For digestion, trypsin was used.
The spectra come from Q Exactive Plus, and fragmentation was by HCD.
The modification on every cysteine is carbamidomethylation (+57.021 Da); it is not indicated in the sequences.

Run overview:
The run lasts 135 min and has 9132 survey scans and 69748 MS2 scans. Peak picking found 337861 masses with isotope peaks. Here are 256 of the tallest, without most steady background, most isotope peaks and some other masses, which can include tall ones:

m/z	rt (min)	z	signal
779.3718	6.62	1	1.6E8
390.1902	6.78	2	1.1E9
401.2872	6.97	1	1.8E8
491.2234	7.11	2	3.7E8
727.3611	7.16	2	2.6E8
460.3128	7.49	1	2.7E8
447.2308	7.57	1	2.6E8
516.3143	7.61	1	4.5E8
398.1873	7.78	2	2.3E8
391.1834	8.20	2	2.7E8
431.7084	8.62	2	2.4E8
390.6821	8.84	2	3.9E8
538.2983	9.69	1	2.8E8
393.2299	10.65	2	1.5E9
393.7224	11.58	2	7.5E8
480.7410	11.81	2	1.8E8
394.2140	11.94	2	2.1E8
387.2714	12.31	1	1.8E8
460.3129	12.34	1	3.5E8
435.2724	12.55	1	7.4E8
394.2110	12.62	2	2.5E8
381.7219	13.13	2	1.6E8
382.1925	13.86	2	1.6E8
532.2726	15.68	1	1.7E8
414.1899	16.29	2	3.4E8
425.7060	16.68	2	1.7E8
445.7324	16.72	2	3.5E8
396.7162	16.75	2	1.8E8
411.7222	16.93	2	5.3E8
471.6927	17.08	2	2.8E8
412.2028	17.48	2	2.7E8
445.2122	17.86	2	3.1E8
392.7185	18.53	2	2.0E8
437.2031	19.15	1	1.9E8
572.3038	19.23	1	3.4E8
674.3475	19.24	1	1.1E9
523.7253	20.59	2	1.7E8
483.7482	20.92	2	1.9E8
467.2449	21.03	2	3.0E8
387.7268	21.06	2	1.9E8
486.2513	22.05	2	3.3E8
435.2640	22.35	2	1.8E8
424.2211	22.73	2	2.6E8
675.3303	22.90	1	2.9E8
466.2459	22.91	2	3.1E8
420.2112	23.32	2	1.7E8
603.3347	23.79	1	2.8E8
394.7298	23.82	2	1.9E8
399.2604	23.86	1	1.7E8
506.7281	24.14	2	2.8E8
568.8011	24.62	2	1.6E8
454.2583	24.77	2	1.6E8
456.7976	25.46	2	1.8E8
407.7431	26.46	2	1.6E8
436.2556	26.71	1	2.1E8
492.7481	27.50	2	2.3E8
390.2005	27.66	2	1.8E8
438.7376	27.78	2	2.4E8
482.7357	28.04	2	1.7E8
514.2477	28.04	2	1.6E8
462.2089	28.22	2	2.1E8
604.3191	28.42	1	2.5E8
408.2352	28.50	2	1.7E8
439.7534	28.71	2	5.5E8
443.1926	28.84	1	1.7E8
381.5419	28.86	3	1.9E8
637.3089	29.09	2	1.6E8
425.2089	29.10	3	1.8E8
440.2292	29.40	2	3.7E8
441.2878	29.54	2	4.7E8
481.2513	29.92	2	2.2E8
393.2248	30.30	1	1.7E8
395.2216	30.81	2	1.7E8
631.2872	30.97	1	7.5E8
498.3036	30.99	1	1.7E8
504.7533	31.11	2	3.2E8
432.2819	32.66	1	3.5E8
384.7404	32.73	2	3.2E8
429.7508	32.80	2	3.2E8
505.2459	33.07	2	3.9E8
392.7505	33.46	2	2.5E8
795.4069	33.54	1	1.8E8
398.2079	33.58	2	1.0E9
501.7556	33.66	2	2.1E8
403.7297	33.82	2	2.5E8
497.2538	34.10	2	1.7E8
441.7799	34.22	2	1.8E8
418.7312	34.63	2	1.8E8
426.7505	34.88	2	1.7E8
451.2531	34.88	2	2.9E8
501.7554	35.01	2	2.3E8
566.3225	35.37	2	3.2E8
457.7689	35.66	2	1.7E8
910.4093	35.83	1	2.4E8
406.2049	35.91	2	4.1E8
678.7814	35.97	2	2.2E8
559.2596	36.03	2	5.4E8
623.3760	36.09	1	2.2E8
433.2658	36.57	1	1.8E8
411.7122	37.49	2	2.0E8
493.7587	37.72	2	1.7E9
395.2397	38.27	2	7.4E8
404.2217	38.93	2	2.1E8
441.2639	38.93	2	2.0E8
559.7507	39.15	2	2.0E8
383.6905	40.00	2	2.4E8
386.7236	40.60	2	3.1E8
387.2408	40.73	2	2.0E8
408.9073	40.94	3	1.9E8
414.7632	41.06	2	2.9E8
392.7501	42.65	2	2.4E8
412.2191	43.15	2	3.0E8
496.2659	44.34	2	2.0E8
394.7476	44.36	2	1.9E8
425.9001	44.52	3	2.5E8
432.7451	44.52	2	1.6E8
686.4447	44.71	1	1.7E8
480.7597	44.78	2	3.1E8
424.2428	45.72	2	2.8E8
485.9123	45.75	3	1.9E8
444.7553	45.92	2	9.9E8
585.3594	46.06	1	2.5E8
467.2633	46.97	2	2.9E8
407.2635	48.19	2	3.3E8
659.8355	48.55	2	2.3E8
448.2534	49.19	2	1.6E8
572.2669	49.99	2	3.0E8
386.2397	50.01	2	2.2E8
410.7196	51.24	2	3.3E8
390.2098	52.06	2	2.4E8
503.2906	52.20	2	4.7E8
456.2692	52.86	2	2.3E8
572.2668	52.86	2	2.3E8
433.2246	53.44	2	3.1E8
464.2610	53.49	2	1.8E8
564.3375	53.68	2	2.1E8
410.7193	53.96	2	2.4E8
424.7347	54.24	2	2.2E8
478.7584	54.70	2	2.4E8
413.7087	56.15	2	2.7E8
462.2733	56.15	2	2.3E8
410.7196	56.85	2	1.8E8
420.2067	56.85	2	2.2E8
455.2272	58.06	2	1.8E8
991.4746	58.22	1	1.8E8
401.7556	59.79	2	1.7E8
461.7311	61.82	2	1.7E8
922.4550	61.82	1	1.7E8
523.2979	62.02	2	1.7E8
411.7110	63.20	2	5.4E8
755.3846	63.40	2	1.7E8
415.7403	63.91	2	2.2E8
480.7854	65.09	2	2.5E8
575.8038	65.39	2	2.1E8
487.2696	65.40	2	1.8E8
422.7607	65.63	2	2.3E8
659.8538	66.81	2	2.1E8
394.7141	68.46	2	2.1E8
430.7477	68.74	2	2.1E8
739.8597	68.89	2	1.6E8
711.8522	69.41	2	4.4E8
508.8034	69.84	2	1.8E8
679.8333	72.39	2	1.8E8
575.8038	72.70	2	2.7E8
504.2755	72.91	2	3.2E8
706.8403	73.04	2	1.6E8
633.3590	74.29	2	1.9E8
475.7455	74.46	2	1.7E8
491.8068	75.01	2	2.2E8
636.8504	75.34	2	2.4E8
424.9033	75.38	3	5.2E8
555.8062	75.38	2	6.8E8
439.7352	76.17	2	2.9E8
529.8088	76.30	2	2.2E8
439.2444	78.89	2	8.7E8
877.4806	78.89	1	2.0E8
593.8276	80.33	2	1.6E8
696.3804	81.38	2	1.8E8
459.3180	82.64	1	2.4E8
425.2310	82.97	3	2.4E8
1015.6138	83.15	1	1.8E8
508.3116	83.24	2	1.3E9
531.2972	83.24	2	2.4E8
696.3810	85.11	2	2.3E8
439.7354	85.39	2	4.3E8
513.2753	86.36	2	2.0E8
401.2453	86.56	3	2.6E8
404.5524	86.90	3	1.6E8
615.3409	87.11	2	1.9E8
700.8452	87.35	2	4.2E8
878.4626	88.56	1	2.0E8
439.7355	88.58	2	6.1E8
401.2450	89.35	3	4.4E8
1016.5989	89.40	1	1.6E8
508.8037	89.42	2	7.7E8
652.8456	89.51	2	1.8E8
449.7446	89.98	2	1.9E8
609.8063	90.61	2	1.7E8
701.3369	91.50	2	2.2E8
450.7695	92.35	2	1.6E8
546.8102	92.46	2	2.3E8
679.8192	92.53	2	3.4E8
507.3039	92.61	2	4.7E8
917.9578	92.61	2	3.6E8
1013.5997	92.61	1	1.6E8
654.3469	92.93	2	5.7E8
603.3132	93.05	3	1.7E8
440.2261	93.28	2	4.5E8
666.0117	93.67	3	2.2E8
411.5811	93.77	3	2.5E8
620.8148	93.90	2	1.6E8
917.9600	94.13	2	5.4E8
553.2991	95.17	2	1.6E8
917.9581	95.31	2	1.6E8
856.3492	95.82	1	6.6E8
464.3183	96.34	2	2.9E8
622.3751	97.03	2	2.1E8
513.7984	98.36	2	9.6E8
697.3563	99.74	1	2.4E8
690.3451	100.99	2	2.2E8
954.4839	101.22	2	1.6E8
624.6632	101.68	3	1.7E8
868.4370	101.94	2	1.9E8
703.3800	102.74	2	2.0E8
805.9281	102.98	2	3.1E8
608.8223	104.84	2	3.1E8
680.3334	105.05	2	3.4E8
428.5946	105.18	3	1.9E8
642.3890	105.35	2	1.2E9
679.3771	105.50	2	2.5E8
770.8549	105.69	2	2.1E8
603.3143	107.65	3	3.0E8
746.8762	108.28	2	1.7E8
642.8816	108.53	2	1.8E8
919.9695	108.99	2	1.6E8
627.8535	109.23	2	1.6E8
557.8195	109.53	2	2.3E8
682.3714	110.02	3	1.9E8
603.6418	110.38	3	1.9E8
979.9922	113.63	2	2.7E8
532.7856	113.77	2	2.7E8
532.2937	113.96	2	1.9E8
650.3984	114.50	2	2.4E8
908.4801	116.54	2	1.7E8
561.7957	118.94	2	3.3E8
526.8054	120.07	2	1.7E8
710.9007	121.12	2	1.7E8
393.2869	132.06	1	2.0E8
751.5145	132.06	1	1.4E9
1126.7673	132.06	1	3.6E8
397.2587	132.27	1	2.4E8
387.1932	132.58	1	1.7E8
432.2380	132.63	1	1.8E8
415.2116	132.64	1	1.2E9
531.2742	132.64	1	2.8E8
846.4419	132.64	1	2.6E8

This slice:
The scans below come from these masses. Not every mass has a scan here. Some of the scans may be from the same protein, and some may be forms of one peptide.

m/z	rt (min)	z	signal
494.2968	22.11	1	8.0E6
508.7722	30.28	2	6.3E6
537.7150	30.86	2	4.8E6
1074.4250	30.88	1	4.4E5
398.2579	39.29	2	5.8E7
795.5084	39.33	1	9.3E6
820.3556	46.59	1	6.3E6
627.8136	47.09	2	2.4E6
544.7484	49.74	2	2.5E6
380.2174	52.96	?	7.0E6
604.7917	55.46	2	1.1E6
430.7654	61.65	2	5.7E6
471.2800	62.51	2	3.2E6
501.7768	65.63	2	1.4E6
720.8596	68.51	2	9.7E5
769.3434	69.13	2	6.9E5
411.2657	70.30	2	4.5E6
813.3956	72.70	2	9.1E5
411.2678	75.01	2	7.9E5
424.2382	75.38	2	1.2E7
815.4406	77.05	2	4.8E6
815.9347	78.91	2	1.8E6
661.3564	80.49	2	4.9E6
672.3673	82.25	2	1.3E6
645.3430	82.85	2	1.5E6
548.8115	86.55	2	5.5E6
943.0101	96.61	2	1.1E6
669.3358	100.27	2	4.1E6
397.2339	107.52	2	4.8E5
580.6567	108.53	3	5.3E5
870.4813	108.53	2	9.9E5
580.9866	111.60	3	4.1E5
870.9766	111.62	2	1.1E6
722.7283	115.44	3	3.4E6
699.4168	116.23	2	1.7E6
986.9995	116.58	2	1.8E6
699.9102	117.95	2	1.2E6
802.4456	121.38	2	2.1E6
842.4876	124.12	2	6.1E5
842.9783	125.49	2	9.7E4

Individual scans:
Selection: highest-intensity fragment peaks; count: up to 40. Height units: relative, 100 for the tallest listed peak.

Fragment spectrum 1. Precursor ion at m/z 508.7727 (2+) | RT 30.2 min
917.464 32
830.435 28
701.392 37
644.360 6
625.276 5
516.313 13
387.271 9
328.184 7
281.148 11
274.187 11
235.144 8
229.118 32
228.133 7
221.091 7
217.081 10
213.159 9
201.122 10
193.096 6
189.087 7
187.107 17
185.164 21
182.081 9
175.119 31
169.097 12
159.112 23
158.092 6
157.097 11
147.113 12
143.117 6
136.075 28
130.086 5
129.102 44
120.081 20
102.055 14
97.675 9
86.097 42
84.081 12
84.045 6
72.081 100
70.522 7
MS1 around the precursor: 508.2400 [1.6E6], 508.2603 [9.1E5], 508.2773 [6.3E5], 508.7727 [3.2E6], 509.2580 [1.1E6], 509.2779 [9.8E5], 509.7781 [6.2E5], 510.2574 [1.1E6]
Leading candidate: VSEGQELVR
Probability: 0.99
Could also be: -
Assignments: 175.119 -> y1, 274.187 -> y2, 387.271 -> y3, 516.313 -> y4, 701.392 -> y6, 830.435 -> y7, 917.464 -> y8, 187.107 -> b2, 158.092 -> y1-17, 169.097 -> b2-18, 159.112 -> a2, 185.164 -> int. LV-28, 189.087 -> int. SE-28, 213.159 -> int. LV, 217.081 -> int. SE, 72.081 -> imm. V, 84.045 -> imm. E-18, 86.097 -> imm. L/I, 102.055 -> imm. E

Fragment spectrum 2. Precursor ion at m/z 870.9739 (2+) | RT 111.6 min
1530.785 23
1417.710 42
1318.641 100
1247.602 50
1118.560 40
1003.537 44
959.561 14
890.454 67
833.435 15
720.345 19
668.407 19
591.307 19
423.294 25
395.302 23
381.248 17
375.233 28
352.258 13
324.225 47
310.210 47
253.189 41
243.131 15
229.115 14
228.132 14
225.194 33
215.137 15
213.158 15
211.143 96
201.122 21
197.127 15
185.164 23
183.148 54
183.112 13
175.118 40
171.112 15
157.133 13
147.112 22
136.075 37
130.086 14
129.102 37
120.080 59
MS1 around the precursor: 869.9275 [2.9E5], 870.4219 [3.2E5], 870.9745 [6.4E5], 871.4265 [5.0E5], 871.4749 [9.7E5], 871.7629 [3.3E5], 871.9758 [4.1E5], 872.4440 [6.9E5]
Leading candidate: LPLVAEDLGLQ(+0.98)TDSLR
Probability: 0.99
Could also be: -
Assignments: 175.118 -> y1, 375.233 -> y3, 591.307 -> y5, 720.345 -> y6, 833.435 -> y7, 890.454 -> y8, 1003.537 -> y9, 1118.560 -> y10, 1247.602 -> y11, 1318.641 -> y12, 1417.710 -> y13, 1530.785 -> y14, 211.143 -> b2, 324.225 -> b3, 423.294 -> b4, 183.148 -> a2, 395.302 -> a4, 171.112 -> int. VA, 183.112 -> int. SL-18, 185.164 -> int. LV-28, 201.122 -> int. SL, 213.158 -> int. LV, 215.137 -> int. LQ(+0.98)-28, 229.115 -> int. DL, 243.131 -> int. LQ(+0.98), 310.210 -> int. PLV, 381.248 -> int. PLVA

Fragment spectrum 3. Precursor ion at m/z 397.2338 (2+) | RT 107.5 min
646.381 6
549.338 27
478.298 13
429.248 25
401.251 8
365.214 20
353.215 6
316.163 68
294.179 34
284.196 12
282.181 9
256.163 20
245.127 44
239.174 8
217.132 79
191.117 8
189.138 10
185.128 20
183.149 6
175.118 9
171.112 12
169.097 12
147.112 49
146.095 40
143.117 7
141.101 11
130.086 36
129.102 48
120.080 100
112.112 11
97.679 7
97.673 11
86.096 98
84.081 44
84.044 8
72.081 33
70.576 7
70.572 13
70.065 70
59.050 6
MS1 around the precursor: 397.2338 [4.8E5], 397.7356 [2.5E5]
Leading candidate: (+26.02)-FAALAFK
Probability: 0.85
Could also be: -
Assignments: 147.112 -> y1, 294.179 -> y2, 365.214 -> y3, 478.298 -> y4, 549.338 -> y5, 245.127 -> b2, 316.163 -> b3, 429.248 -> b4, 129.102 -> y1-18, 130.086 -> y1-17, 146.095 -> a1, 217.132 -> a2, 401.251 -> a4, 185.128 -> int. AL, 256.163 -> int. AAL, 84.081 -> imm. K-17, 86.096 -> imm. L/I, 120.080 -> imm. F

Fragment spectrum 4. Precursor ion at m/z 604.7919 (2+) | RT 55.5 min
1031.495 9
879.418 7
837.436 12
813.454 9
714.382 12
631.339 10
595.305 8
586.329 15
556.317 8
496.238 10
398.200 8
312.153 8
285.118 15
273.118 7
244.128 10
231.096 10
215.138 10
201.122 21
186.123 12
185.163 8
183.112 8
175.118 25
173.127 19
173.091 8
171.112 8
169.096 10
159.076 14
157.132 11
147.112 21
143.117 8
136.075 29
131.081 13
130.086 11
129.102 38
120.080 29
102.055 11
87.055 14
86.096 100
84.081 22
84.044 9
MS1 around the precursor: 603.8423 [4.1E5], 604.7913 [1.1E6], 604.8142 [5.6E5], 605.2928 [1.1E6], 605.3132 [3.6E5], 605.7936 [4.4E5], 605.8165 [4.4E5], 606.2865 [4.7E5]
Leading candidate: ISETM(+15.99)N(+0.98)DLLR
Probability: 0.45
Could also be: -
Assignments: 175.118 -> y1, 631.339 -> y5, 879.418 -> y7, 201.122 -> b2, 714.382 -> y6-64, 1031.495 -> y9-64, 183.112 -> b2-18, 312.153 -> b3-18, 173.127 -> a2, 84.044 -> imm. E-18, 86.096 -> imm. L/I, 102.055 -> imm. E

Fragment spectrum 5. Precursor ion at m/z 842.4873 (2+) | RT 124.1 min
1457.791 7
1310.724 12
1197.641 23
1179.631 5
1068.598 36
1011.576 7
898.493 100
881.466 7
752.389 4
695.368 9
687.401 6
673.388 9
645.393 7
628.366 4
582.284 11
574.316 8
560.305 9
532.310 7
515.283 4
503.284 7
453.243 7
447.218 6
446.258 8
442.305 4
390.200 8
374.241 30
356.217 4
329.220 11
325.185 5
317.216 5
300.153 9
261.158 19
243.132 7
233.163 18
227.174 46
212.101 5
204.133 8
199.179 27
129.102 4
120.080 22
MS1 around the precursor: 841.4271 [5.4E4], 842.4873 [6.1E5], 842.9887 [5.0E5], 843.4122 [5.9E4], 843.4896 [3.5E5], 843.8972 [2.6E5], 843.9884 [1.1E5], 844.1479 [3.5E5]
Leading candidate: ILFLEGLPNLQELGK
Probability: 0.99
Could also be: -
Assignments: 204.133 -> y2, 317.216 -> y3, 446.258 -> y4, 574.316 -> y5, 687.401 -> y6, 898.493 -> y8, 1011.576 -> y9, 1068.598 -> y10, 1197.641 -> y11, 1310.724 -> y12, 1457.791 -> y13, 227.174 -> b2, 374.241 -> b3, 673.388 -> b6, 129.102 -> y1-18, 881.466 -> y8-17, 1179.631 -> y11-18, 199.179 -> a2, 645.393 -> a6, 212.101 -> int. PN, 233.163 -> int. LF-28, 243.132 -> int. LE, 261.158 -> int. LF, 300.153 -> int. LEG, 325.185 -> int. LPN, 390.200 -> int. FLE, 447.218 -> int. FLEG, 453.243 -> int. PNLQ, 503.284 -> int. LFLE, 582.284 -> int. PNLQE, 695.368 -> int. PNLQEL, 120.080 -> imm. F

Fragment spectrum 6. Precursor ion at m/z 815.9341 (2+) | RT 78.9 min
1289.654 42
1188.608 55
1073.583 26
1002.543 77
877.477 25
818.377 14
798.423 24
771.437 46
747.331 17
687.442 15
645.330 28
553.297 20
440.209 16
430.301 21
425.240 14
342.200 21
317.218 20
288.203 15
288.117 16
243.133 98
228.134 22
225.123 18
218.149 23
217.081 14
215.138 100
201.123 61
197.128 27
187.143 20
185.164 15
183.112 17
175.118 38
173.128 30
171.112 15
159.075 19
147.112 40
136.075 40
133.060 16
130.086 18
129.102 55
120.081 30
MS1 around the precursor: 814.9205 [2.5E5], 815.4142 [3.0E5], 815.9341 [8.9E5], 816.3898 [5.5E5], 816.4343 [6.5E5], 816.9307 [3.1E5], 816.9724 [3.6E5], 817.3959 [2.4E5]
Leading candidate: Q(+0.98)IVTN(+0.98)AGEEASVIVAK
Probability: 0.98
Could also be: -
Assignments: 147.112 -> y1, 218.149 -> y2, 317.218 -> y3, 430.301 -> y4, 687.442 -> y7, 1002.543 -> y10, 1073.583 -> y11, 1188.608 -> y12, 1289.654 -> y13, 645.330 -> y13(2+), 243.133 -> b2, 342.200 -> b3, 129.102 -> y1-18, 130.086 -> y1-17, 201.123 -> y2-17, 225.123 -> b2-18, 425.240 -> b4-18, 215.138 -> a2, 159.075 -> int. AS, 171.112 -> int. VA, 217.081 -> int. TN(+0.98), 288.117 -> int. TN(+0.98)A

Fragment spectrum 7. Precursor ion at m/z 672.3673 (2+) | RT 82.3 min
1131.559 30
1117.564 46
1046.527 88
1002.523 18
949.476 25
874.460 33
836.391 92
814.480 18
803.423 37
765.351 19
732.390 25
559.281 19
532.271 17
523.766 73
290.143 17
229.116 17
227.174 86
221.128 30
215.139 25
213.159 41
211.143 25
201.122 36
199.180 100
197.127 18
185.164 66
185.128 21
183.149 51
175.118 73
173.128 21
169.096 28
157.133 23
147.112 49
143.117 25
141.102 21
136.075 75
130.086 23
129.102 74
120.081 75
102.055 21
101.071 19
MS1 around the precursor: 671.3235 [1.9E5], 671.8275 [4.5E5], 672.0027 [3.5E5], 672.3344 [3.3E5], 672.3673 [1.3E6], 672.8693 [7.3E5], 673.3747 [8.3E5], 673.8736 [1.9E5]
Leading candidate: LIAPIAM(+31.99)EQGLR
Probability: 0.85
Could also be: -
Assignments: 175.118 -> y1, 765.351 -> y6, 836.391 -> y7, 949.476 -> y8, 1046.527 -> y9, 523.766 -> y9(2+), 1117.564 -> y10, 559.281 -> y10(2+), 227.174 -> b2, 199.180 -> a2, 101.071 -> imm. Q, 102.055 -> imm. E

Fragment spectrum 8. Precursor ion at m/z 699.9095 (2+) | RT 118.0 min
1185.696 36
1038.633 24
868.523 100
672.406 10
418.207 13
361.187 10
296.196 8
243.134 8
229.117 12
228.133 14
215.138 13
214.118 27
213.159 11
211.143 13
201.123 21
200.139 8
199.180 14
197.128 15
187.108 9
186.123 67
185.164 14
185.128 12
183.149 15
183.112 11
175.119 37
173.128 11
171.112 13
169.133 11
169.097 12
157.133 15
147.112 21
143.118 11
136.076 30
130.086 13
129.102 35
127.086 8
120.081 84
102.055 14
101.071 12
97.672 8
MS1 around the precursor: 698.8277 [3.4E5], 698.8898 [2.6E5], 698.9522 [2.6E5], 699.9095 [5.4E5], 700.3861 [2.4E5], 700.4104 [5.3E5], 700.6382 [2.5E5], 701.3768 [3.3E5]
Leading candidate: NVFGLPVVVALN(+0.98)R
Probability: 0.95
Could also be: -
Assignments: 175.119 -> y1, 672.406 -> y6, 868.523 -> y8, 1038.633 -> y10, 1185.696 -> y11, 214.118 -> b2, 361.187 -> b3, 418.207 -> b4, 186.123 -> a2, 143.118 -> int. GL-28, 157.133 -> int. AL-28, 169.133 -> int. PV-28, 171.112 -> int. GL, 183.149 -> int. LP-28, 185.128 -> int. AL, 197.128 -> int. PV, 201.123 -> int. LN(+0.98)-28, 211.143 -> int. LP, 229.117 -> int. LN(+0.98), 296.196 -> int. PVV, 120.081 -> imm. F

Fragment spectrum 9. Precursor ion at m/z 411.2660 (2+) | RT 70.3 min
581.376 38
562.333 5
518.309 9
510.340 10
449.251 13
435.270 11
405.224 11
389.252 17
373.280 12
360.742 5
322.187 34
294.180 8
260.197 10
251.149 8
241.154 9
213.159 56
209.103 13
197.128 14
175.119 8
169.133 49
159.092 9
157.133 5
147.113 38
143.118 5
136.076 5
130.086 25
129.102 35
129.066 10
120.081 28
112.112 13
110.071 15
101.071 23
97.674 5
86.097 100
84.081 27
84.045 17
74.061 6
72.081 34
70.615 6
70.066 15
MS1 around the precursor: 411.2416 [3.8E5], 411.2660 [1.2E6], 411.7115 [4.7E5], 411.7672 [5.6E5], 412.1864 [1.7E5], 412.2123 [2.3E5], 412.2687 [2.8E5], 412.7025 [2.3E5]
Leading candidate: (+26.02)-TLAHLLK
Probability: 0.60
Could also be: -
Assignments: 147.113 -> y1, 260.197 -> y2, 373.280 -> y3, 510.340 -> y4, 581.376 -> y5, 241.154 -> b2, 449.251 -> b4, 562.333 -> b5, 129.102 -> y1-18, 130.086 -> y1-17, 294.180 -> b3-18, 213.159 -> a2, 209.103 -> int. AH, 251.149 -> int. HL, 322.187 -> int. LAH, 435.270 -> int. LAHL, 74.061 -> imm. T, 84.081 -> imm. K-17, 86.097 -> imm. L/I, 110.071 -> imm. H

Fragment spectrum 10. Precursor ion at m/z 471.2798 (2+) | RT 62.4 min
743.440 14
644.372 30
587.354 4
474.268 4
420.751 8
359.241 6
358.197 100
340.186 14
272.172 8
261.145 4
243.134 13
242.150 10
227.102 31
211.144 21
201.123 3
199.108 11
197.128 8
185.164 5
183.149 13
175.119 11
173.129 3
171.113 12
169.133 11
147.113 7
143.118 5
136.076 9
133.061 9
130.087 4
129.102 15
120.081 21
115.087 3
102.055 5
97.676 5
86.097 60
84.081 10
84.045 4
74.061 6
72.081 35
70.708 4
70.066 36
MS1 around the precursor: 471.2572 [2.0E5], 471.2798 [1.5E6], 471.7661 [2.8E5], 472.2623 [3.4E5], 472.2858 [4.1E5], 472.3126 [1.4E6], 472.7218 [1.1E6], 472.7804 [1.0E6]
Leading candidate: TPVGLDAIR
Probability: 0.90
Could also be: -
Assignments: 175.119 -> y1, 359.241 -> y3, 474.268 -> y4, 587.354 -> y5, 644.372 -> y6, 743.440 -> y7, 420.751 -> y8(2+), 199.108 -> b2, 74.061 -> a1, 171.113 -> a2, 169.133 -> int. PV-28, 197.128 -> int. PV, 70.066 -> imm. P, 72.081 -> imm. V, 86.097 -> imm. L/I

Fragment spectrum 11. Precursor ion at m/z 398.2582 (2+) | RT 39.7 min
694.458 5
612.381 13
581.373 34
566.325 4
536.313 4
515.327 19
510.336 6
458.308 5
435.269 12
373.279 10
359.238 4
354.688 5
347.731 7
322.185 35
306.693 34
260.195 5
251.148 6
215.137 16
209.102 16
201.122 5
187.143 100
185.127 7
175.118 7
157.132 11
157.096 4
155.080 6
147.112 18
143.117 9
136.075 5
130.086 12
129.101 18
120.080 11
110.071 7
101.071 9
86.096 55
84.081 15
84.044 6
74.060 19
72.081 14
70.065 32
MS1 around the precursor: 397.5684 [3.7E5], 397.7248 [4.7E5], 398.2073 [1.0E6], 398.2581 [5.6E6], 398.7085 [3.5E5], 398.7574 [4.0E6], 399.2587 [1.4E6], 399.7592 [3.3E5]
Leading candidate: TLAHLLK
Probability: 0.99
Could also be: -
Assignments: 147.112 -> y1, 260.195 -> y2, 373.279 -> y3, 510.336 -> y4, 581.373 -> y5, 694.458 -> y6, 347.731 -> y6(2+), 215.137 -> b2, 536.313 -> b5, 129.101 -> y1-18, 130.086 -> y1-17, 74.060 -> a1, 187.143 -> a2, 157.132 -> int. LA-28, 185.127 -> int. LA, 209.102 -> int. AH, 251.148 -> int. HL, 322.185 -> int. LAH, 435.269 -> int. LAHL, 84.081 -> imm. K-17, 86.096 -> imm. L/I, 110.071 -> imm. H

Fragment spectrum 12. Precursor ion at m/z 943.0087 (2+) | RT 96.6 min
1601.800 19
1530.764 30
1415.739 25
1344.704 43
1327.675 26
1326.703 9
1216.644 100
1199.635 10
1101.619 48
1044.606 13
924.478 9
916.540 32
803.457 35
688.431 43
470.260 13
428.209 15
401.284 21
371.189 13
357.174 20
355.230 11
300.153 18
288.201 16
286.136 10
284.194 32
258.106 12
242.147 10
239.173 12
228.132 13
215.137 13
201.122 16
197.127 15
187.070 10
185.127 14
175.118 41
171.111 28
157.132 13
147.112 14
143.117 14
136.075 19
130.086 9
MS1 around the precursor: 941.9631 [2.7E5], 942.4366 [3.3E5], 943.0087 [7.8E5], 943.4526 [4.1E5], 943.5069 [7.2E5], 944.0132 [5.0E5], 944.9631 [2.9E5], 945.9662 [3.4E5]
Leading candidate: VAIADAQDGQLDSTVLLR
Probability: 0.99
Could also be: -
Assignments: 175.118 -> y1, 288.201 -> y2, 401.284 -> y3, 688.431 -> y6, 803.457 -> y7, 916.540 -> y8, 1044.606 -> y9, 1101.619 -> y10, 1216.644 -> y11, 1344.704 -> y12, 1415.739 -> y13, 1530.764 -> y14, 1601.800 -> y15, 171.111 -> b2, 284.194 -> b3, 355.230 -> b4, 470.260 -> b5, 1326.703 -> y12-18, 1327.675 -> y12-17, 143.117 -> a2, 157.132 -> int. AI-28, 185.127 -> int. AI, 187.070 -> int. AD, 201.122 -> int. TV, 242.147 -> int. QL, 258.106 -> int. ADA, 300.153 -> int. IAD, 357.174 -> int. QLD, 371.189 -> int. AIAD

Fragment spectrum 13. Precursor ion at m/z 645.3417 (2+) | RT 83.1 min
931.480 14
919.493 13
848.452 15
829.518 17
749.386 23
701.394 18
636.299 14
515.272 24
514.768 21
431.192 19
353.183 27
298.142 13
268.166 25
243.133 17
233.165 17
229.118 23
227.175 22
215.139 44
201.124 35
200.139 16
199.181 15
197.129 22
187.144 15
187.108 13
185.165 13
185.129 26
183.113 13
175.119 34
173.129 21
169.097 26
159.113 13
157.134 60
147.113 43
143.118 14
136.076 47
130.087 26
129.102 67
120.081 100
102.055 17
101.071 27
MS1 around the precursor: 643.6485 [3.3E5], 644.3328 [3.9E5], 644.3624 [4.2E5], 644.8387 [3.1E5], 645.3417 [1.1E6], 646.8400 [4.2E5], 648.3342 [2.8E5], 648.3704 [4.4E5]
Leading candidate: ELQAVLNLM(+15.99)DK
Probability: 0.95
Could also be: -
Assignments: 147.113 -> y1, 636.299 -> y5, 749.386 -> y6, 848.452 -> y7, 919.493 -> y8, 243.133 -> b2, 129.102 -> y1-18, 130.087 -> y1-17, 515.272 -> y9-18(2+), 353.183 -> b3-18, 102.055 -> a1, 215.139 -> a2, 101.071 -> imm. Q

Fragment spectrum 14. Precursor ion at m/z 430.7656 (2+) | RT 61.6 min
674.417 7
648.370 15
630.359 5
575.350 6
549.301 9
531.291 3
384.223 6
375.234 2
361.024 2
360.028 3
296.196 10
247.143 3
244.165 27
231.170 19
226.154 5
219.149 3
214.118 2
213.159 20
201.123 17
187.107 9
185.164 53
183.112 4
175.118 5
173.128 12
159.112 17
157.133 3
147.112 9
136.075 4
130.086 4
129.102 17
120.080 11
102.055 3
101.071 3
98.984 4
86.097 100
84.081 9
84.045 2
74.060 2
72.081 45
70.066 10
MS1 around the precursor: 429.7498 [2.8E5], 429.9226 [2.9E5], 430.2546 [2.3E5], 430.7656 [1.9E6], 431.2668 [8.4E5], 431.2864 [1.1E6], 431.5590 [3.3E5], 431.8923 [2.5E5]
Leading candidate: VIVFGTPK
Probability: 0.75
Could also be: -
Assignments: 147.112 -> y1, 244.165 -> y2, 549.301 -> y5, 648.370 -> y6, 213.159 -> b2, 129.102 -> y1-18, 130.086 -> y1-17, 226.154 -> y2-18, 384.223 -> y4-18, 531.291 -> y5-18, 630.359 -> y6-18, 185.164 -> a2, 219.149 -> int. VF-28, 247.143 -> int. VF, 70.066 -> imm. P, 72.081 -> imm. V, 74.060 -> imm. T, 84.081 -> imm. K-17, 86.097 -> imm. L/I, 120.080 -> imm. F

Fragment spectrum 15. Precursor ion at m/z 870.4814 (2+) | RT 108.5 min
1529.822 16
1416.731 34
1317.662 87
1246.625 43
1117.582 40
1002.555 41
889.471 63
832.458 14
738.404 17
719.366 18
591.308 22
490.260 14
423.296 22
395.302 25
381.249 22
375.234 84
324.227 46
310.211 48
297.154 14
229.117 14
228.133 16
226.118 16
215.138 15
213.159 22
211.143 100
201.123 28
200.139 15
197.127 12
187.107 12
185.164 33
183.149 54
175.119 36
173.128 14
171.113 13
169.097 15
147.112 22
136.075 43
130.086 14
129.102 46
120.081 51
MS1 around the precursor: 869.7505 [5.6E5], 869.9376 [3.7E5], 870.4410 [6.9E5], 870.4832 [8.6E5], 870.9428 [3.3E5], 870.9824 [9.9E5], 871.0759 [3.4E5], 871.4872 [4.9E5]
Relative to scan 2, the neutral mass is about 0.98 Da lighter. Shared peaks include that scan's b2, b3, b4, y1, y3 and y5. Moved by the same mass: that scan's y6 to 719.366, y7 to 832.458, y8 to 889.471, y9 to 1002.555, y10 to 1117.582.
Leading candidate: LPLVAEDLGLQTDSLR
Probability: 0.99
Could also be: -
Assignments: 175.119 -> y1, 375.234 -> y3, 490.260 -> y4, 591.308 -> y5, 719.366 -> y6, 832.458 -> y7, 889.471 -> y8, 1002.555 -> y9, 1117.582 -> y10, 1246.625 -> y11, 1317.662 -> y12, 1416.731 -> y13, 1529.822 -> y14, 211.143 -> b2, 324.227 -> b3, 423.296 -> b4, 738.404 -> b7, 183.149 -> a2, 395.302 -> a4, 171.113 -> int. VA, 173.128 -> int. SL-28, 185.164 -> int. LV-28, 201.123 -> int. SL, 213.159 -> int. LV, 229.117 -> int. DL, 310.211 -> int. PLV, 381.249 -> int. PLVA

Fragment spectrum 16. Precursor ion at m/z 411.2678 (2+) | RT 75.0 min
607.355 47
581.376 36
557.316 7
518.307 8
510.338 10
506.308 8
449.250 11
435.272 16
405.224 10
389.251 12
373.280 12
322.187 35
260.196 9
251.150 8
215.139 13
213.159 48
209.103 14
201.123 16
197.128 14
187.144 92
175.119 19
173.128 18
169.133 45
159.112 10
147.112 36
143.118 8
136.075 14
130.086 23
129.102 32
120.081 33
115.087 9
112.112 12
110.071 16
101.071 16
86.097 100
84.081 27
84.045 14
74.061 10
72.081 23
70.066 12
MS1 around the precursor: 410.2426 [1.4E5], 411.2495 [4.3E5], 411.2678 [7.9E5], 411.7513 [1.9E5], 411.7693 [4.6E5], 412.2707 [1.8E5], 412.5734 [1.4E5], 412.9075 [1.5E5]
Compared with scan 11, this peptide measures about 26.02 Da heavier. The peaks in common include scan 11's y1, y2, y3, y4 and y5.
Leading candidate: (+26.02)-TLAHLLK
Probability: 0.85
Could also be: -
Assignments: 147.112 -> y1, 260.196 -> y2, 373.280 -> y3, 510.338 -> y4, 581.376 -> y5, 449.250 -> b4, 129.102 -> y1-18, 130.086 -> y1-17, 213.159 -> a2, 322.187 -> int. LAH, 435.272 -> int. LAHL, 74.061 -> imm. T, 84.081 -> imm. K-17, 86.097 -> imm. L/I, 110.071 -> imm. H

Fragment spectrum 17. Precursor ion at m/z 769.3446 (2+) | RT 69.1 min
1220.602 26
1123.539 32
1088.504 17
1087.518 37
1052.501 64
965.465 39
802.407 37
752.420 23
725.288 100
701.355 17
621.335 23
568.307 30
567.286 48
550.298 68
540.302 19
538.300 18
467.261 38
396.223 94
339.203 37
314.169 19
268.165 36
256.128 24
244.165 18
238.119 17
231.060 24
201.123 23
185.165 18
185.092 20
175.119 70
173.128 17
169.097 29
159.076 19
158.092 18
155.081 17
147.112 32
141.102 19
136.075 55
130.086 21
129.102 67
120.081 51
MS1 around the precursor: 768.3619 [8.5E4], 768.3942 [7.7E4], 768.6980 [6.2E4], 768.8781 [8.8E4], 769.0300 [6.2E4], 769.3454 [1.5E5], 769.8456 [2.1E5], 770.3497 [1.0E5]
Leading candidate: DDSPASYTYTVYR
Probability: 0.99
Could also be: -
Assignments: 175.119 -> y1, 538.300 -> y4, 701.355 -> y5, 802.407 -> y6, 965.465 -> y7, 1052.501 -> y8, 1123.539 -> y9, 1220.602 -> y10, 231.060 -> b2, 158.092 -> y1-17, 238.119 -> int. SPA-18, 256.128 -> int. SPA, 136.075 -> imm. Y

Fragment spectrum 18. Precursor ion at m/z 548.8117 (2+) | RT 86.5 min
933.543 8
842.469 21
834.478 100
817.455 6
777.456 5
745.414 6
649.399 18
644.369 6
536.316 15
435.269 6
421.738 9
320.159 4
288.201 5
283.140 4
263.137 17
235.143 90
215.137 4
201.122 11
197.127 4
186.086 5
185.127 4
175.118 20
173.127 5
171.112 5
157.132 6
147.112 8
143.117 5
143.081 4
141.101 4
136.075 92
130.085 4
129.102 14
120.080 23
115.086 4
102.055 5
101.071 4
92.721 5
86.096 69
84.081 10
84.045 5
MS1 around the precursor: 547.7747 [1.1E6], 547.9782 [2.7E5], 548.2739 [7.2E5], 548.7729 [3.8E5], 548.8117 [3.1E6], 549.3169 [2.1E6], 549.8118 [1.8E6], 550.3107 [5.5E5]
Leading candidate: YVGQLTFIR
Probability: 0.99
Could also be: -
Assignments: 175.118 -> y1, 288.201 -> y2, 435.269 -> y3, 536.316 -> y4, 649.399 -> y5, 777.456 -> y6, 834.478 -> y7, 933.543 -> y8, 263.137 -> b2, 320.159 -> b3, 817.455 -> y7-17, 235.143 -> a2, 186.086 -> int. GQ, 197.127 -> int. LT-18, 215.137 -> int. LT, 84.045 -> imm. Q-17, 86.096 -> imm. L/I, 101.071 -> imm. Q, 120.080 -> imm. F, 136.075 -> imm. Y

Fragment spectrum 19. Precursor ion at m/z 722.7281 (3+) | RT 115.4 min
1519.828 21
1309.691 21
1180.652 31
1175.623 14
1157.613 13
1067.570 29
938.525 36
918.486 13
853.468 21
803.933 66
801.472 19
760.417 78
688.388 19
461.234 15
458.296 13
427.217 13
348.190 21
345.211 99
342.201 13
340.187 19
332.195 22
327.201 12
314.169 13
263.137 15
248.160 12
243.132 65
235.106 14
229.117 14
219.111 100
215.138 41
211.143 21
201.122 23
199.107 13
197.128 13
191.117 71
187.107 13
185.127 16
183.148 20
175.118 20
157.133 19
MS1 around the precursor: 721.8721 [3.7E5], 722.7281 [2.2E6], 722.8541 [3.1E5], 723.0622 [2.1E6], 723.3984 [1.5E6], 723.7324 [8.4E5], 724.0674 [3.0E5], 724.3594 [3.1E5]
Leading candidate: FALEVSPLELEHIETLPTK
Probability: 0.99
Could also be: -
Assignments: 248.160 -> y2, 345.211 -> y3, 458.296 -> y4, 688.388 -> y6, 801.472 -> y7, 938.525 -> y8, 1067.570 -> y9, 1180.652 -> y10, 1309.691 -> y11, 1519.828 -> y13, 760.417 -> y13(2+), 803.933 -> y14(2+), 853.468 -> y15(2+), 219.111 -> b2, 332.195 -> b3, 461.234 -> b4, 327.201 -> y3-18, 191.117 -> a2, 157.133 -> int. AL-28, 183.148 -> int. PL-28, 185.127 -> int. AL, 187.107 -> int. VS, 197.128 -> int. TL-18, 199.107 -> int. PT, 201.122 -> int. EV-28, 211.143 -> int. PL, 215.138 -> int. TL, 229.117 -> int. EV, 243.132 -> int. LE, 314.169 -> int. ALE, 340.187 -> int. PLE, 342.201 -> int. LEV, 427.217 -> int. SPLE

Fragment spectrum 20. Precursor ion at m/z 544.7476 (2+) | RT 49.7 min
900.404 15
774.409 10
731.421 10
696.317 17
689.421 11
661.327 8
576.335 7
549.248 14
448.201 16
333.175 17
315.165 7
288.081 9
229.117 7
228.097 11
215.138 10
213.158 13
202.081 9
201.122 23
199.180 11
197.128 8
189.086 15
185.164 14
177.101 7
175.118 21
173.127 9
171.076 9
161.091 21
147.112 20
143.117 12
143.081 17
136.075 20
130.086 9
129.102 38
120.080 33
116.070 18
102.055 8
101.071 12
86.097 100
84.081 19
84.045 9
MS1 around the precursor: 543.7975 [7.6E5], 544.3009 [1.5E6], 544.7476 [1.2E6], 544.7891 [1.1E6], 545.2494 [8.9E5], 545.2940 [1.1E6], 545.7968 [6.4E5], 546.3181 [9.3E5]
Leading candidate: STGFFTDGEK
Probability: 0.99
Could also be: -
Assignments: 147.112 -> y1, 333.175 -> y3, 448.201 -> y4, 549.248 -> y5, 696.317 -> y6, 900.404 -> y8, 189.086 -> b2, 129.102 -> y1-18, 130.086 -> y1-17, 315.165 -> y3-18, 171.076 -> b2-18, 228.097 -> b3-18, 161.091 -> a2, 84.045 -> imm. E-18, 84.081 -> imm. K-17, 102.055 -> imm. E, 120.080 -> imm. F

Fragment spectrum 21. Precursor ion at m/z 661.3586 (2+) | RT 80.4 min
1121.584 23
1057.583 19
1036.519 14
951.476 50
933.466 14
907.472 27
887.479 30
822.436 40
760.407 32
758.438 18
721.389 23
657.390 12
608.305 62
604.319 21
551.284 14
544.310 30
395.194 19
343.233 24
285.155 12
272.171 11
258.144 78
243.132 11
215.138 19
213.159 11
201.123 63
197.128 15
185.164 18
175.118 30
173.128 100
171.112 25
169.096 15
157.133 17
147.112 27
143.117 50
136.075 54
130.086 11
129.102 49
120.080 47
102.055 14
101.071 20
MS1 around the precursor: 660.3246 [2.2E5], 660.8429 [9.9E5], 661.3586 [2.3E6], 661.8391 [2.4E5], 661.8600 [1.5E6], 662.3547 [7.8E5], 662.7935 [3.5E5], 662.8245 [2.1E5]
Leading candidate: SLGIETLGGVM(+15.99)TK
Probability: 0.99
Could also be: -
Assignments: 147.112 -> y1, 395.194 -> y3, 551.284 -> y5, 608.305 -> y6, 721.389 -> y7, 822.436 -> y8, 951.476 -> y9, 1121.584 -> y11, 201.123 -> b2, 258.144 -> b3, 129.102 -> y1-18, 130.086 -> y1-17, 544.310 -> y6-64, 657.390 -> y7-64, 758.438 -> y8-64, 887.479 -> y9-64, 933.466 -> y9-18, 1057.583 -> y11-64, 173.128 -> a2, 143.117 -> int. LG-28, 171.112 -> int. LG, 197.128 -> int. TL-18, 215.138 -> int. TL, 243.132 -> int. IE, 102.055 -> imm. E

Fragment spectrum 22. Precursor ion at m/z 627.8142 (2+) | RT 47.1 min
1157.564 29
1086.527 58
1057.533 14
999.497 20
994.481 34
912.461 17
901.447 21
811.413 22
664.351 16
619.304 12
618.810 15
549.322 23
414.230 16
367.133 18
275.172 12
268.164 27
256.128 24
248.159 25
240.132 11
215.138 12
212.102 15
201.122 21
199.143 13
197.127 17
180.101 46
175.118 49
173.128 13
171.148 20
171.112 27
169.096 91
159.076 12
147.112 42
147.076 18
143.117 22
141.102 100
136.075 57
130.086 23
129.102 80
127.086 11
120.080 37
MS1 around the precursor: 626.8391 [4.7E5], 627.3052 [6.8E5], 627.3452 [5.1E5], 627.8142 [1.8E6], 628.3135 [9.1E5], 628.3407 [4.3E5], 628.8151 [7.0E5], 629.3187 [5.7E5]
Leading candidate: PASSTFDSTLTK
Probability: 0.99
Could also be: -
Assignments: 147.112 -> y1, 248.159 -> y2, 549.322 -> y5, 664.351 -> y6, 811.413 -> y7, 912.461 -> y8, 999.497 -> y9, 1086.527 -> y10, 1157.564 -> y11, 169.096 -> b2, 256.128 -> b3, 129.102 -> y1-18, 130.086 -> y1-17, 141.102 -> a2, 618.810 -> parent-18(2+), 619.304 -> parent-17(2+), 159.076 -> int. AS, 197.127 -> int. TL-18, 215.138 -> int. TL, 120.080 -> imm. F

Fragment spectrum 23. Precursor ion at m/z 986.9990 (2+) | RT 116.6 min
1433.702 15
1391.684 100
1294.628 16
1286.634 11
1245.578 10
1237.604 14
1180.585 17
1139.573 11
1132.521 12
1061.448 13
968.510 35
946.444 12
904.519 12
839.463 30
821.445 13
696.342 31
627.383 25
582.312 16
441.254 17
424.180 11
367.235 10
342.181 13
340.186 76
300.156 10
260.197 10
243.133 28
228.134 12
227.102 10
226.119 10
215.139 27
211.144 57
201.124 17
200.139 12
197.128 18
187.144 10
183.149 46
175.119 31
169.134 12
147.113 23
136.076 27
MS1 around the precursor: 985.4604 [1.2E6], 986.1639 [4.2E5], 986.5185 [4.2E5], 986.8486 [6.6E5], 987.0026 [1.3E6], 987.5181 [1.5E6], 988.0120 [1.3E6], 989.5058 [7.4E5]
Leading candidate: LEPLEPGGPN(+0.98)FEFVDAIK
Probability: 0.98
Could also be: -
Assignments: 147.113 -> y1, 260.197 -> y2, 821.445 -> y7, 968.510 -> y8, 1180.585 -> y10, 1237.604 -> y11, 1294.628 -> y12, 1391.684 -> y13, 696.342 -> y13(2+), 243.133 -> b2, 340.186 -> b3, 582.312 -> b5, 215.139 -> a2, 183.149 -> int. PL-28, 211.144 -> int. PL, 227.102 -> int. EP, 300.156 -> int. DAI, 424.180 -> int. PGGPN(+0.98)

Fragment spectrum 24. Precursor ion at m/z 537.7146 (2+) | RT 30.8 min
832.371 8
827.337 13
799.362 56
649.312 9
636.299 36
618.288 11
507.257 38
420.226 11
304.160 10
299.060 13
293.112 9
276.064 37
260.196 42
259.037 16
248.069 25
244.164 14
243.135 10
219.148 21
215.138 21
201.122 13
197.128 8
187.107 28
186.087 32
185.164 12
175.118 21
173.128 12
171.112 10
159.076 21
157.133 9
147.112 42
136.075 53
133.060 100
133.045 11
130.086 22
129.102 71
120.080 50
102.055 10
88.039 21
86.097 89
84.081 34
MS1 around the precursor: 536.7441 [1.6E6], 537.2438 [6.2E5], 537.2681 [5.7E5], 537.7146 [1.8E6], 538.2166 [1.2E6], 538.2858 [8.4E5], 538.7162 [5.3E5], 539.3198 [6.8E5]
Leading candidate: DCYESCLK
Probability: 0.99
Could also be: -
Assignments: 147.112 -> y1, 260.196 -> y2, 420.226 -> y3, 507.257 -> y4, 636.299 -> y5, 799.362 -> y6, 276.064 -> b2, 129.102 -> y1-18, 130.086 -> y1-17, 618.288 -> y5-18, 88.039 -> a1, 248.069 -> a2, 293.112 -> int. YE, 84.081 -> imm. K-17, 86.097 -> imm. L/I, 102.055 -> imm. E, 136.075 -> imm. Y

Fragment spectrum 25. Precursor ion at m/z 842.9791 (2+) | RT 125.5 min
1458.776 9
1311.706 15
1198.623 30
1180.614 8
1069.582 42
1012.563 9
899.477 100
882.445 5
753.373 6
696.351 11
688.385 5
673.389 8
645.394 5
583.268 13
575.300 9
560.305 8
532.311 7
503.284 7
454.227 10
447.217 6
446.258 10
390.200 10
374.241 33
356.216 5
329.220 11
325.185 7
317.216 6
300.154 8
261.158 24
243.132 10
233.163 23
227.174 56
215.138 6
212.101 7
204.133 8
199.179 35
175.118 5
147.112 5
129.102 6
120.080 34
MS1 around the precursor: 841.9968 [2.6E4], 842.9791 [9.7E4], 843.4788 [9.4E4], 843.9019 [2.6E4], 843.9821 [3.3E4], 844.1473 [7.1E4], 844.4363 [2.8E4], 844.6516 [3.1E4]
Compared with scan 5, the neutral mass is about 0.98 Da heavier. Recurring here: that scan's b2, b3, b6, y2, y3 and y4. Shifted by that mass: that scan's y5 to 575.300, y6 to 688.385, y8 to 899.477, y9 to 1012.563, y10 to 1069.582.
Leading candidate: ILFLEGLPNLQ(+0.98)ELGK
Probability: 0.99
Could also be: -
Assignments: 147.112 -> y1, 204.133 -> y2, 317.216 -> y3, 446.258 -> y4, 575.300 -> y5, 688.385 -> y6, 899.477 -> y8, 1012.563 -> y9, 1069.582 -> y10, 1198.623 -> y11, 1311.706 -> y12, 1458.776 -> y13, 227.174 -> b2, 374.241 -> b3, 673.389 -> b6, 129.102 -> y1-18, 882.445 -> y8-17, 1180.614 -> y11-18, 199.179 -> a2, 645.394 -> a6, 212.101 -> int. PN, 215.138 -> int. LE-28, 233.163 -> int. LF-28, 243.132 -> int. LE, 261.158 -> int. LF, 300.154 -> int. LEG, 325.185 -> int. LPN, 390.200 -> int. FLE, 454.227 -> int. PNLQ(+0.98), 503.284 -> int. LFLE, 583.268 -> int. PNLQ(+0.98)E, 696.351 -> int. PNLQ(+0.98)EL, 120.080 -> imm. F

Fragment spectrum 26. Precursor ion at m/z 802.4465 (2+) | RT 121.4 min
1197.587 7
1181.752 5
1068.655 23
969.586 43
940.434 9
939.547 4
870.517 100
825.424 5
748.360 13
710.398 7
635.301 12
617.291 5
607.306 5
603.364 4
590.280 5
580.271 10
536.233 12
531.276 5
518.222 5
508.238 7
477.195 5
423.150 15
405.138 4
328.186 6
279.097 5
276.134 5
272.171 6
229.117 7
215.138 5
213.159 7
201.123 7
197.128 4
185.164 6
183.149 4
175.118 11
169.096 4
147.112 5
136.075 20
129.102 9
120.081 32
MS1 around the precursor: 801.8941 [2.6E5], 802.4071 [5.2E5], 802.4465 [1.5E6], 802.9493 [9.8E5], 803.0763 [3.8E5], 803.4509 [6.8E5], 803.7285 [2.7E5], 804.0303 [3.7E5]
Leading candidate: SGYDLVVPGIAFLPR
Probability: 0.99
Could also be: -
Assignments: 175.118 -> y1, 272.171 -> y2, 603.364 -> y5, 870.517 -> y8, 969.586 -> y9, 1068.655 -> y10, 423.150 -> b4, 536.233 -> b5, 635.301 -> b6, 405.138 -> b4-18, 518.222 -> b5-18, 617.291 -> b6-18, 508.238 -> a5, 607.306 -> a6, 185.164 -> int. LV-28, 197.128 -> int. VP, 201.123 -> int. DL-28, 213.159 -> int. LV, 229.117 -> int. DL, 279.097 -> int. YD, 328.186 -> int. DLV, 120.081 -> imm. F, 136.075 -> imm. Y

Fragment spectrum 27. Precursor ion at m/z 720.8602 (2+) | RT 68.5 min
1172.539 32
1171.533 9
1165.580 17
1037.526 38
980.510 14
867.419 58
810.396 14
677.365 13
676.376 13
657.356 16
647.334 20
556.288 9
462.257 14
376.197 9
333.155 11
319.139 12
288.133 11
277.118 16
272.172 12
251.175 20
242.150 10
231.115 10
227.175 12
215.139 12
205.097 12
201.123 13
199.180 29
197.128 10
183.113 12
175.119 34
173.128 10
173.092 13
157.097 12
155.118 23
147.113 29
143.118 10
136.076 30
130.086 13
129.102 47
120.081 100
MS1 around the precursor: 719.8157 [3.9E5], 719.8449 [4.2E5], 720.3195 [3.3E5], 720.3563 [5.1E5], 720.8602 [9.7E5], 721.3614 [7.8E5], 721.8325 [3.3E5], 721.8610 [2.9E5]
Leading candidate: GAFGAGLGYGQSEVK
Probability: 0.99
Could also be: -
Assignments: 147.113 -> y1, 462.257 -> y4, 647.334 -> y6, 810.396 -> y7, 867.419 -> y8, 980.510 -> y9, 1037.526 -> y10, 1165.580 -> y12, 333.155 -> b4, 129.102 -> y1-18, 130.086 -> y1-17, 556.288 -> b7-18, 205.097 -> int. FG, 242.150 -> int. AGL, 120.081 -> imm. F, 136.076 -> imm. Y

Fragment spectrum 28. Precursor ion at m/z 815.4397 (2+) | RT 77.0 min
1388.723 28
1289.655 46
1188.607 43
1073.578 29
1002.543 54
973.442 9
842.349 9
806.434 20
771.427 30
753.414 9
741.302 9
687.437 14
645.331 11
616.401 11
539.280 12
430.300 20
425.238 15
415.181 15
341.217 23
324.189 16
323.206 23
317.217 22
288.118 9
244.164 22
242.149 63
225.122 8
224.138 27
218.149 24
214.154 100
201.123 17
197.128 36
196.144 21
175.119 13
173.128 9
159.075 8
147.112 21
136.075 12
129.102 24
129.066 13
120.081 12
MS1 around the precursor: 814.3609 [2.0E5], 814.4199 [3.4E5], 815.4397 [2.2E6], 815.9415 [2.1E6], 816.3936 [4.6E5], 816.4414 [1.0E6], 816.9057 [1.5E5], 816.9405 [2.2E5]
Against scan 6, this peptide measures about 0.99 Da lighter. Recurring here: scan 6's y3, y4, y7, y10, y11, y12, y13 and y13(2+). Shifted by that mass: scan 6's b2 to 242.149, b3 to 341.217.
Leading candidate: QIVTN(+0.98)AGEEASVIVAK
Probability: 0.99
Could also be: -
Assignments: 147.112 -> y1, 218.149 -> y2, 317.217 -> y3, 430.300 -> y4, 616.401 -> y6, 687.437 -> y7, 1002.543 -> y10, 1073.578 -> y11, 1188.607 -> y12, 1289.655 -> y13, 645.331 -> y13(2+), 1388.723 -> y14, 242.149 -> b2, 341.217 -> b3, 129.102 -> y1-18, 201.123 -> y2-17, 224.138 -> b2-18, 225.122 -> b2-17, 323.206 -> b3-18, 324.189 -> b3-17, 425.238 -> b4-17, 539.280 -> b5-18, 214.154 -> a2, 806.434 -> parent-18(2+), 129.066 -> int. AG, 159.075 -> int. AS, 288.118 -> int. TN(+0.98)A

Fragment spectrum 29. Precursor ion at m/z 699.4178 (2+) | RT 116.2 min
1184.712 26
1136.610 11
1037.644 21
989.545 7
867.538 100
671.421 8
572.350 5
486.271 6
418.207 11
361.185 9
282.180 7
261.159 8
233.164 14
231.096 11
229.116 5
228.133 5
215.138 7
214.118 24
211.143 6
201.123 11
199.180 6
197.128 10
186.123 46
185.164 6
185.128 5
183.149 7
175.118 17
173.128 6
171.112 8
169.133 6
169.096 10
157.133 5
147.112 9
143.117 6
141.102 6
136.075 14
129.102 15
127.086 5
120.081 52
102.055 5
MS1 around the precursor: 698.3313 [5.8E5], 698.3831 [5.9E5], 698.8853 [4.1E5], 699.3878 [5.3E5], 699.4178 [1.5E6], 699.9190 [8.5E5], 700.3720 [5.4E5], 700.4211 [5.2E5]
Against scan 8, the neutral mass is about 0.98 Da lighter. Recurring here: scan 8's b2, b3, b4 and y1. Shifted by that mass: that scan's y6 to 671.421, y8 to 867.538, y10 to 1037.644, y11 to 1184.712.
Leading candidate: NVFGLPVVVALNR
Probability: 0.99
Could also be: -
Assignments: 175.118 -> y1, 572.350 -> y5, 671.421 -> y6, 867.538 -> y8, 1037.644 -> y10, 1184.712 -> y11, 214.118 -> b2, 361.185 -> b3, 418.207 -> b4, 186.123 -> a2, 143.117 -> int. GL-28, 157.133 -> int. AL-28, 169.133 -> int. PV-28, 171.112 -> int. GL, 183.149 -> int. LP-28, 185.128 -> int. AL, 197.128 -> int. PV, 211.143 -> int. LP, 228.133 -> int. LN, 120.081 -> imm. F

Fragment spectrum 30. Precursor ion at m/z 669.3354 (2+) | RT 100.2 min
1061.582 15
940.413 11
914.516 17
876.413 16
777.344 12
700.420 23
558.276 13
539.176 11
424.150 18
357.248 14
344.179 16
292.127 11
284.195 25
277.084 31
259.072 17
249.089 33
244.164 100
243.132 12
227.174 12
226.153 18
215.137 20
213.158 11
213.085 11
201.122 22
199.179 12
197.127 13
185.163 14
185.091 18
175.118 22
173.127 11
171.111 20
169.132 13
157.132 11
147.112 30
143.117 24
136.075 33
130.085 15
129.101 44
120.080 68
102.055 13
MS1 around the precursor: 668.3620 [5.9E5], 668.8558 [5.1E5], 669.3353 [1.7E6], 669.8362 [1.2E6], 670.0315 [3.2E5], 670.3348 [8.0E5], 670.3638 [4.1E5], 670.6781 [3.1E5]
Leading candidate: M(+15.99)EFDVTIEIPK
Probability: 0.99
Could also be: -
Assignments: 147.112 -> y1, 244.164 -> y2, 357.248 -> y3, 700.420 -> y6, 914.516 -> y8, 1061.582 -> y9, 277.084 -> b2, 424.150 -> b3, 539.176 -> b4, 129.101 -> y1-18, 130.085 -> y1-17, 226.153 -> y2-18, 213.085 -> b2-64, 259.072 -> b2-18, 249.089 -> a2, 173.127 -> int. VT-28, 197.127 -> int. TI-18, 201.122 -> int. VT, 215.137 -> int. TI, 243.132 -> int. IE, 344.179 -> int. TIE, 102.055 -> imm. E, 120.080 -> imm. F

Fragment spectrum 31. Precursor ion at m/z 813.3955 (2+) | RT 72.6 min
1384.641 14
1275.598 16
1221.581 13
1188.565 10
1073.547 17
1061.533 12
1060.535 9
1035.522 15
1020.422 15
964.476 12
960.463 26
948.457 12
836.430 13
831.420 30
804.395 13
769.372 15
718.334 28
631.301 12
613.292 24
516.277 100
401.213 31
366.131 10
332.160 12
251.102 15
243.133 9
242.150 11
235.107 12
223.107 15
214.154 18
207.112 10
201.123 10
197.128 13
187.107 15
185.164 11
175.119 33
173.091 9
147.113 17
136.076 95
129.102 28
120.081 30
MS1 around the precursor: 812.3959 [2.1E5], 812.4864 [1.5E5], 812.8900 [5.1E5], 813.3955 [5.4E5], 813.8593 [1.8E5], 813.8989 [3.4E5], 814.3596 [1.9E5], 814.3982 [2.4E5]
Leading candidate: QLYGEAQLQEYGAR
Probability: 0.90
Could also be: -
Assignments: 175.119 -> y1, 836.430 -> y7, 964.476 -> y8, 1035.522 -> y9, 1221.581 -> y11, 1384.641 -> y12, 242.150 -> b2, 214.154 -> a2, 804.395 -> parent-18(2+), 136.076 -> imm. Y

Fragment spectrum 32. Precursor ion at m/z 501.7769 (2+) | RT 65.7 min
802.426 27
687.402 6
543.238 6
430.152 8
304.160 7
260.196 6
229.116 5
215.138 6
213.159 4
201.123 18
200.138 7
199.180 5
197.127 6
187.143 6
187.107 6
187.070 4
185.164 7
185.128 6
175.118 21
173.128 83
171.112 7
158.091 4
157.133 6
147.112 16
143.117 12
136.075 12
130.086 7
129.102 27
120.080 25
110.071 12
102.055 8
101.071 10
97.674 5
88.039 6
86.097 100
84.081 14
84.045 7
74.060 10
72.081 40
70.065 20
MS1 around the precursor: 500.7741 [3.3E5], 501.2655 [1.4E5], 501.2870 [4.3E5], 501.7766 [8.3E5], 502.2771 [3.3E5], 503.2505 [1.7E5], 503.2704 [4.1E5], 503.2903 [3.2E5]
Leading candidate: TVDAQDLLK
Probability: 0.98
Could also be: -
Assignments: 147.112 -> y1, 260.196 -> y2, 687.402 -> y6, 802.426 -> y7, 201.123 -> b2, 129.102 -> y1-18, 130.086 -> y1-17, 74.060 -> a1, 173.128 -> a2, 187.070 -> int. DA, 229.116 -> int. DL, 430.152 -> int. DAQD, 72.081 -> imm. V, 84.045 -> imm. Q-17, 84.081 -> imm. K-17, 86.097 -> imm. L/I, 88.039 -> imm. D, 101.071 -> imm. Q

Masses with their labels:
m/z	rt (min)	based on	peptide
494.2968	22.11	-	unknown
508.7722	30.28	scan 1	VSEGQELVR
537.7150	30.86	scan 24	DCYESCLK
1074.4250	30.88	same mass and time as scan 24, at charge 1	DCYESCLK
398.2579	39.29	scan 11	TLAHLLK
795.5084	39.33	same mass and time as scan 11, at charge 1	TLAHLLK
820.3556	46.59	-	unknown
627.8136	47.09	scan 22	PASSTFDSTLTK
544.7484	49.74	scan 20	STGFFTDGEK
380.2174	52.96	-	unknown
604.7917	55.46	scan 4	ISETM(+15.99)N(+0.98)DLLR (only a guess)
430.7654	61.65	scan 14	VIVFGTPK (uncertain)
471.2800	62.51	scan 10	TPVGLDAIR
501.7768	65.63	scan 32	TVDAQDLLK
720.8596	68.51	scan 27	GAFGAGLGYGQSEVK
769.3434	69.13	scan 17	DDSPASYTYTVYR
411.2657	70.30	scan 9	(+26.02)-TLAHLLK (uncertain)
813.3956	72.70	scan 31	QLYGEAQLQEYGAR
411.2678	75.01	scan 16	(+26.02)-TLAHLLK
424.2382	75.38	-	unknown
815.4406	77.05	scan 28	QIVTN(+0.98)AGEEASVIVAK
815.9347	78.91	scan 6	Q(+0.98)IVTN(+0.98)AGEEASVIVAK
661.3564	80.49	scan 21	SLGIETLGGVM(+15.99)TK
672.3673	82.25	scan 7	LIAPIAM(+31.99)EQGLR
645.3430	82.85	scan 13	ELQAVLNLM(+15.99)DK
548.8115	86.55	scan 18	YVGQLTFIR
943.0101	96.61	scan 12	VAIADAQDGQLDSTVLLR
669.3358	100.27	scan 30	M(+15.99)EFDVTIEIPK
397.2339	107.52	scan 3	(+26.02)-FAALAFK
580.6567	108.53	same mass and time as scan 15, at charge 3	LPLVAEDLGLQTDSLR
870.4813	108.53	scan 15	LPLVAEDLGLQTDSLR
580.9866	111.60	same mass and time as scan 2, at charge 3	LPLVAEDLGLQ(+0.98)TDSLR
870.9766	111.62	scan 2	LPLVAEDLGLQ(+0.98)TDSLR
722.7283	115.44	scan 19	FALEVSPLELEHIETLPTK
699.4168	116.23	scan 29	NVFGLPVVVALNR
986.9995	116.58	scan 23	LEPLEPGGPN(+0.98)FEFVDAIK
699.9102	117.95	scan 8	NVFGLPVVVALN(+0.98)R
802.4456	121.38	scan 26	SGYDLVVPGIAFLPR
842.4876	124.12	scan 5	ILFLEGLPNLQELGK
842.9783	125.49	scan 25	ILFLEGLPNLQ(+0.98)ELGK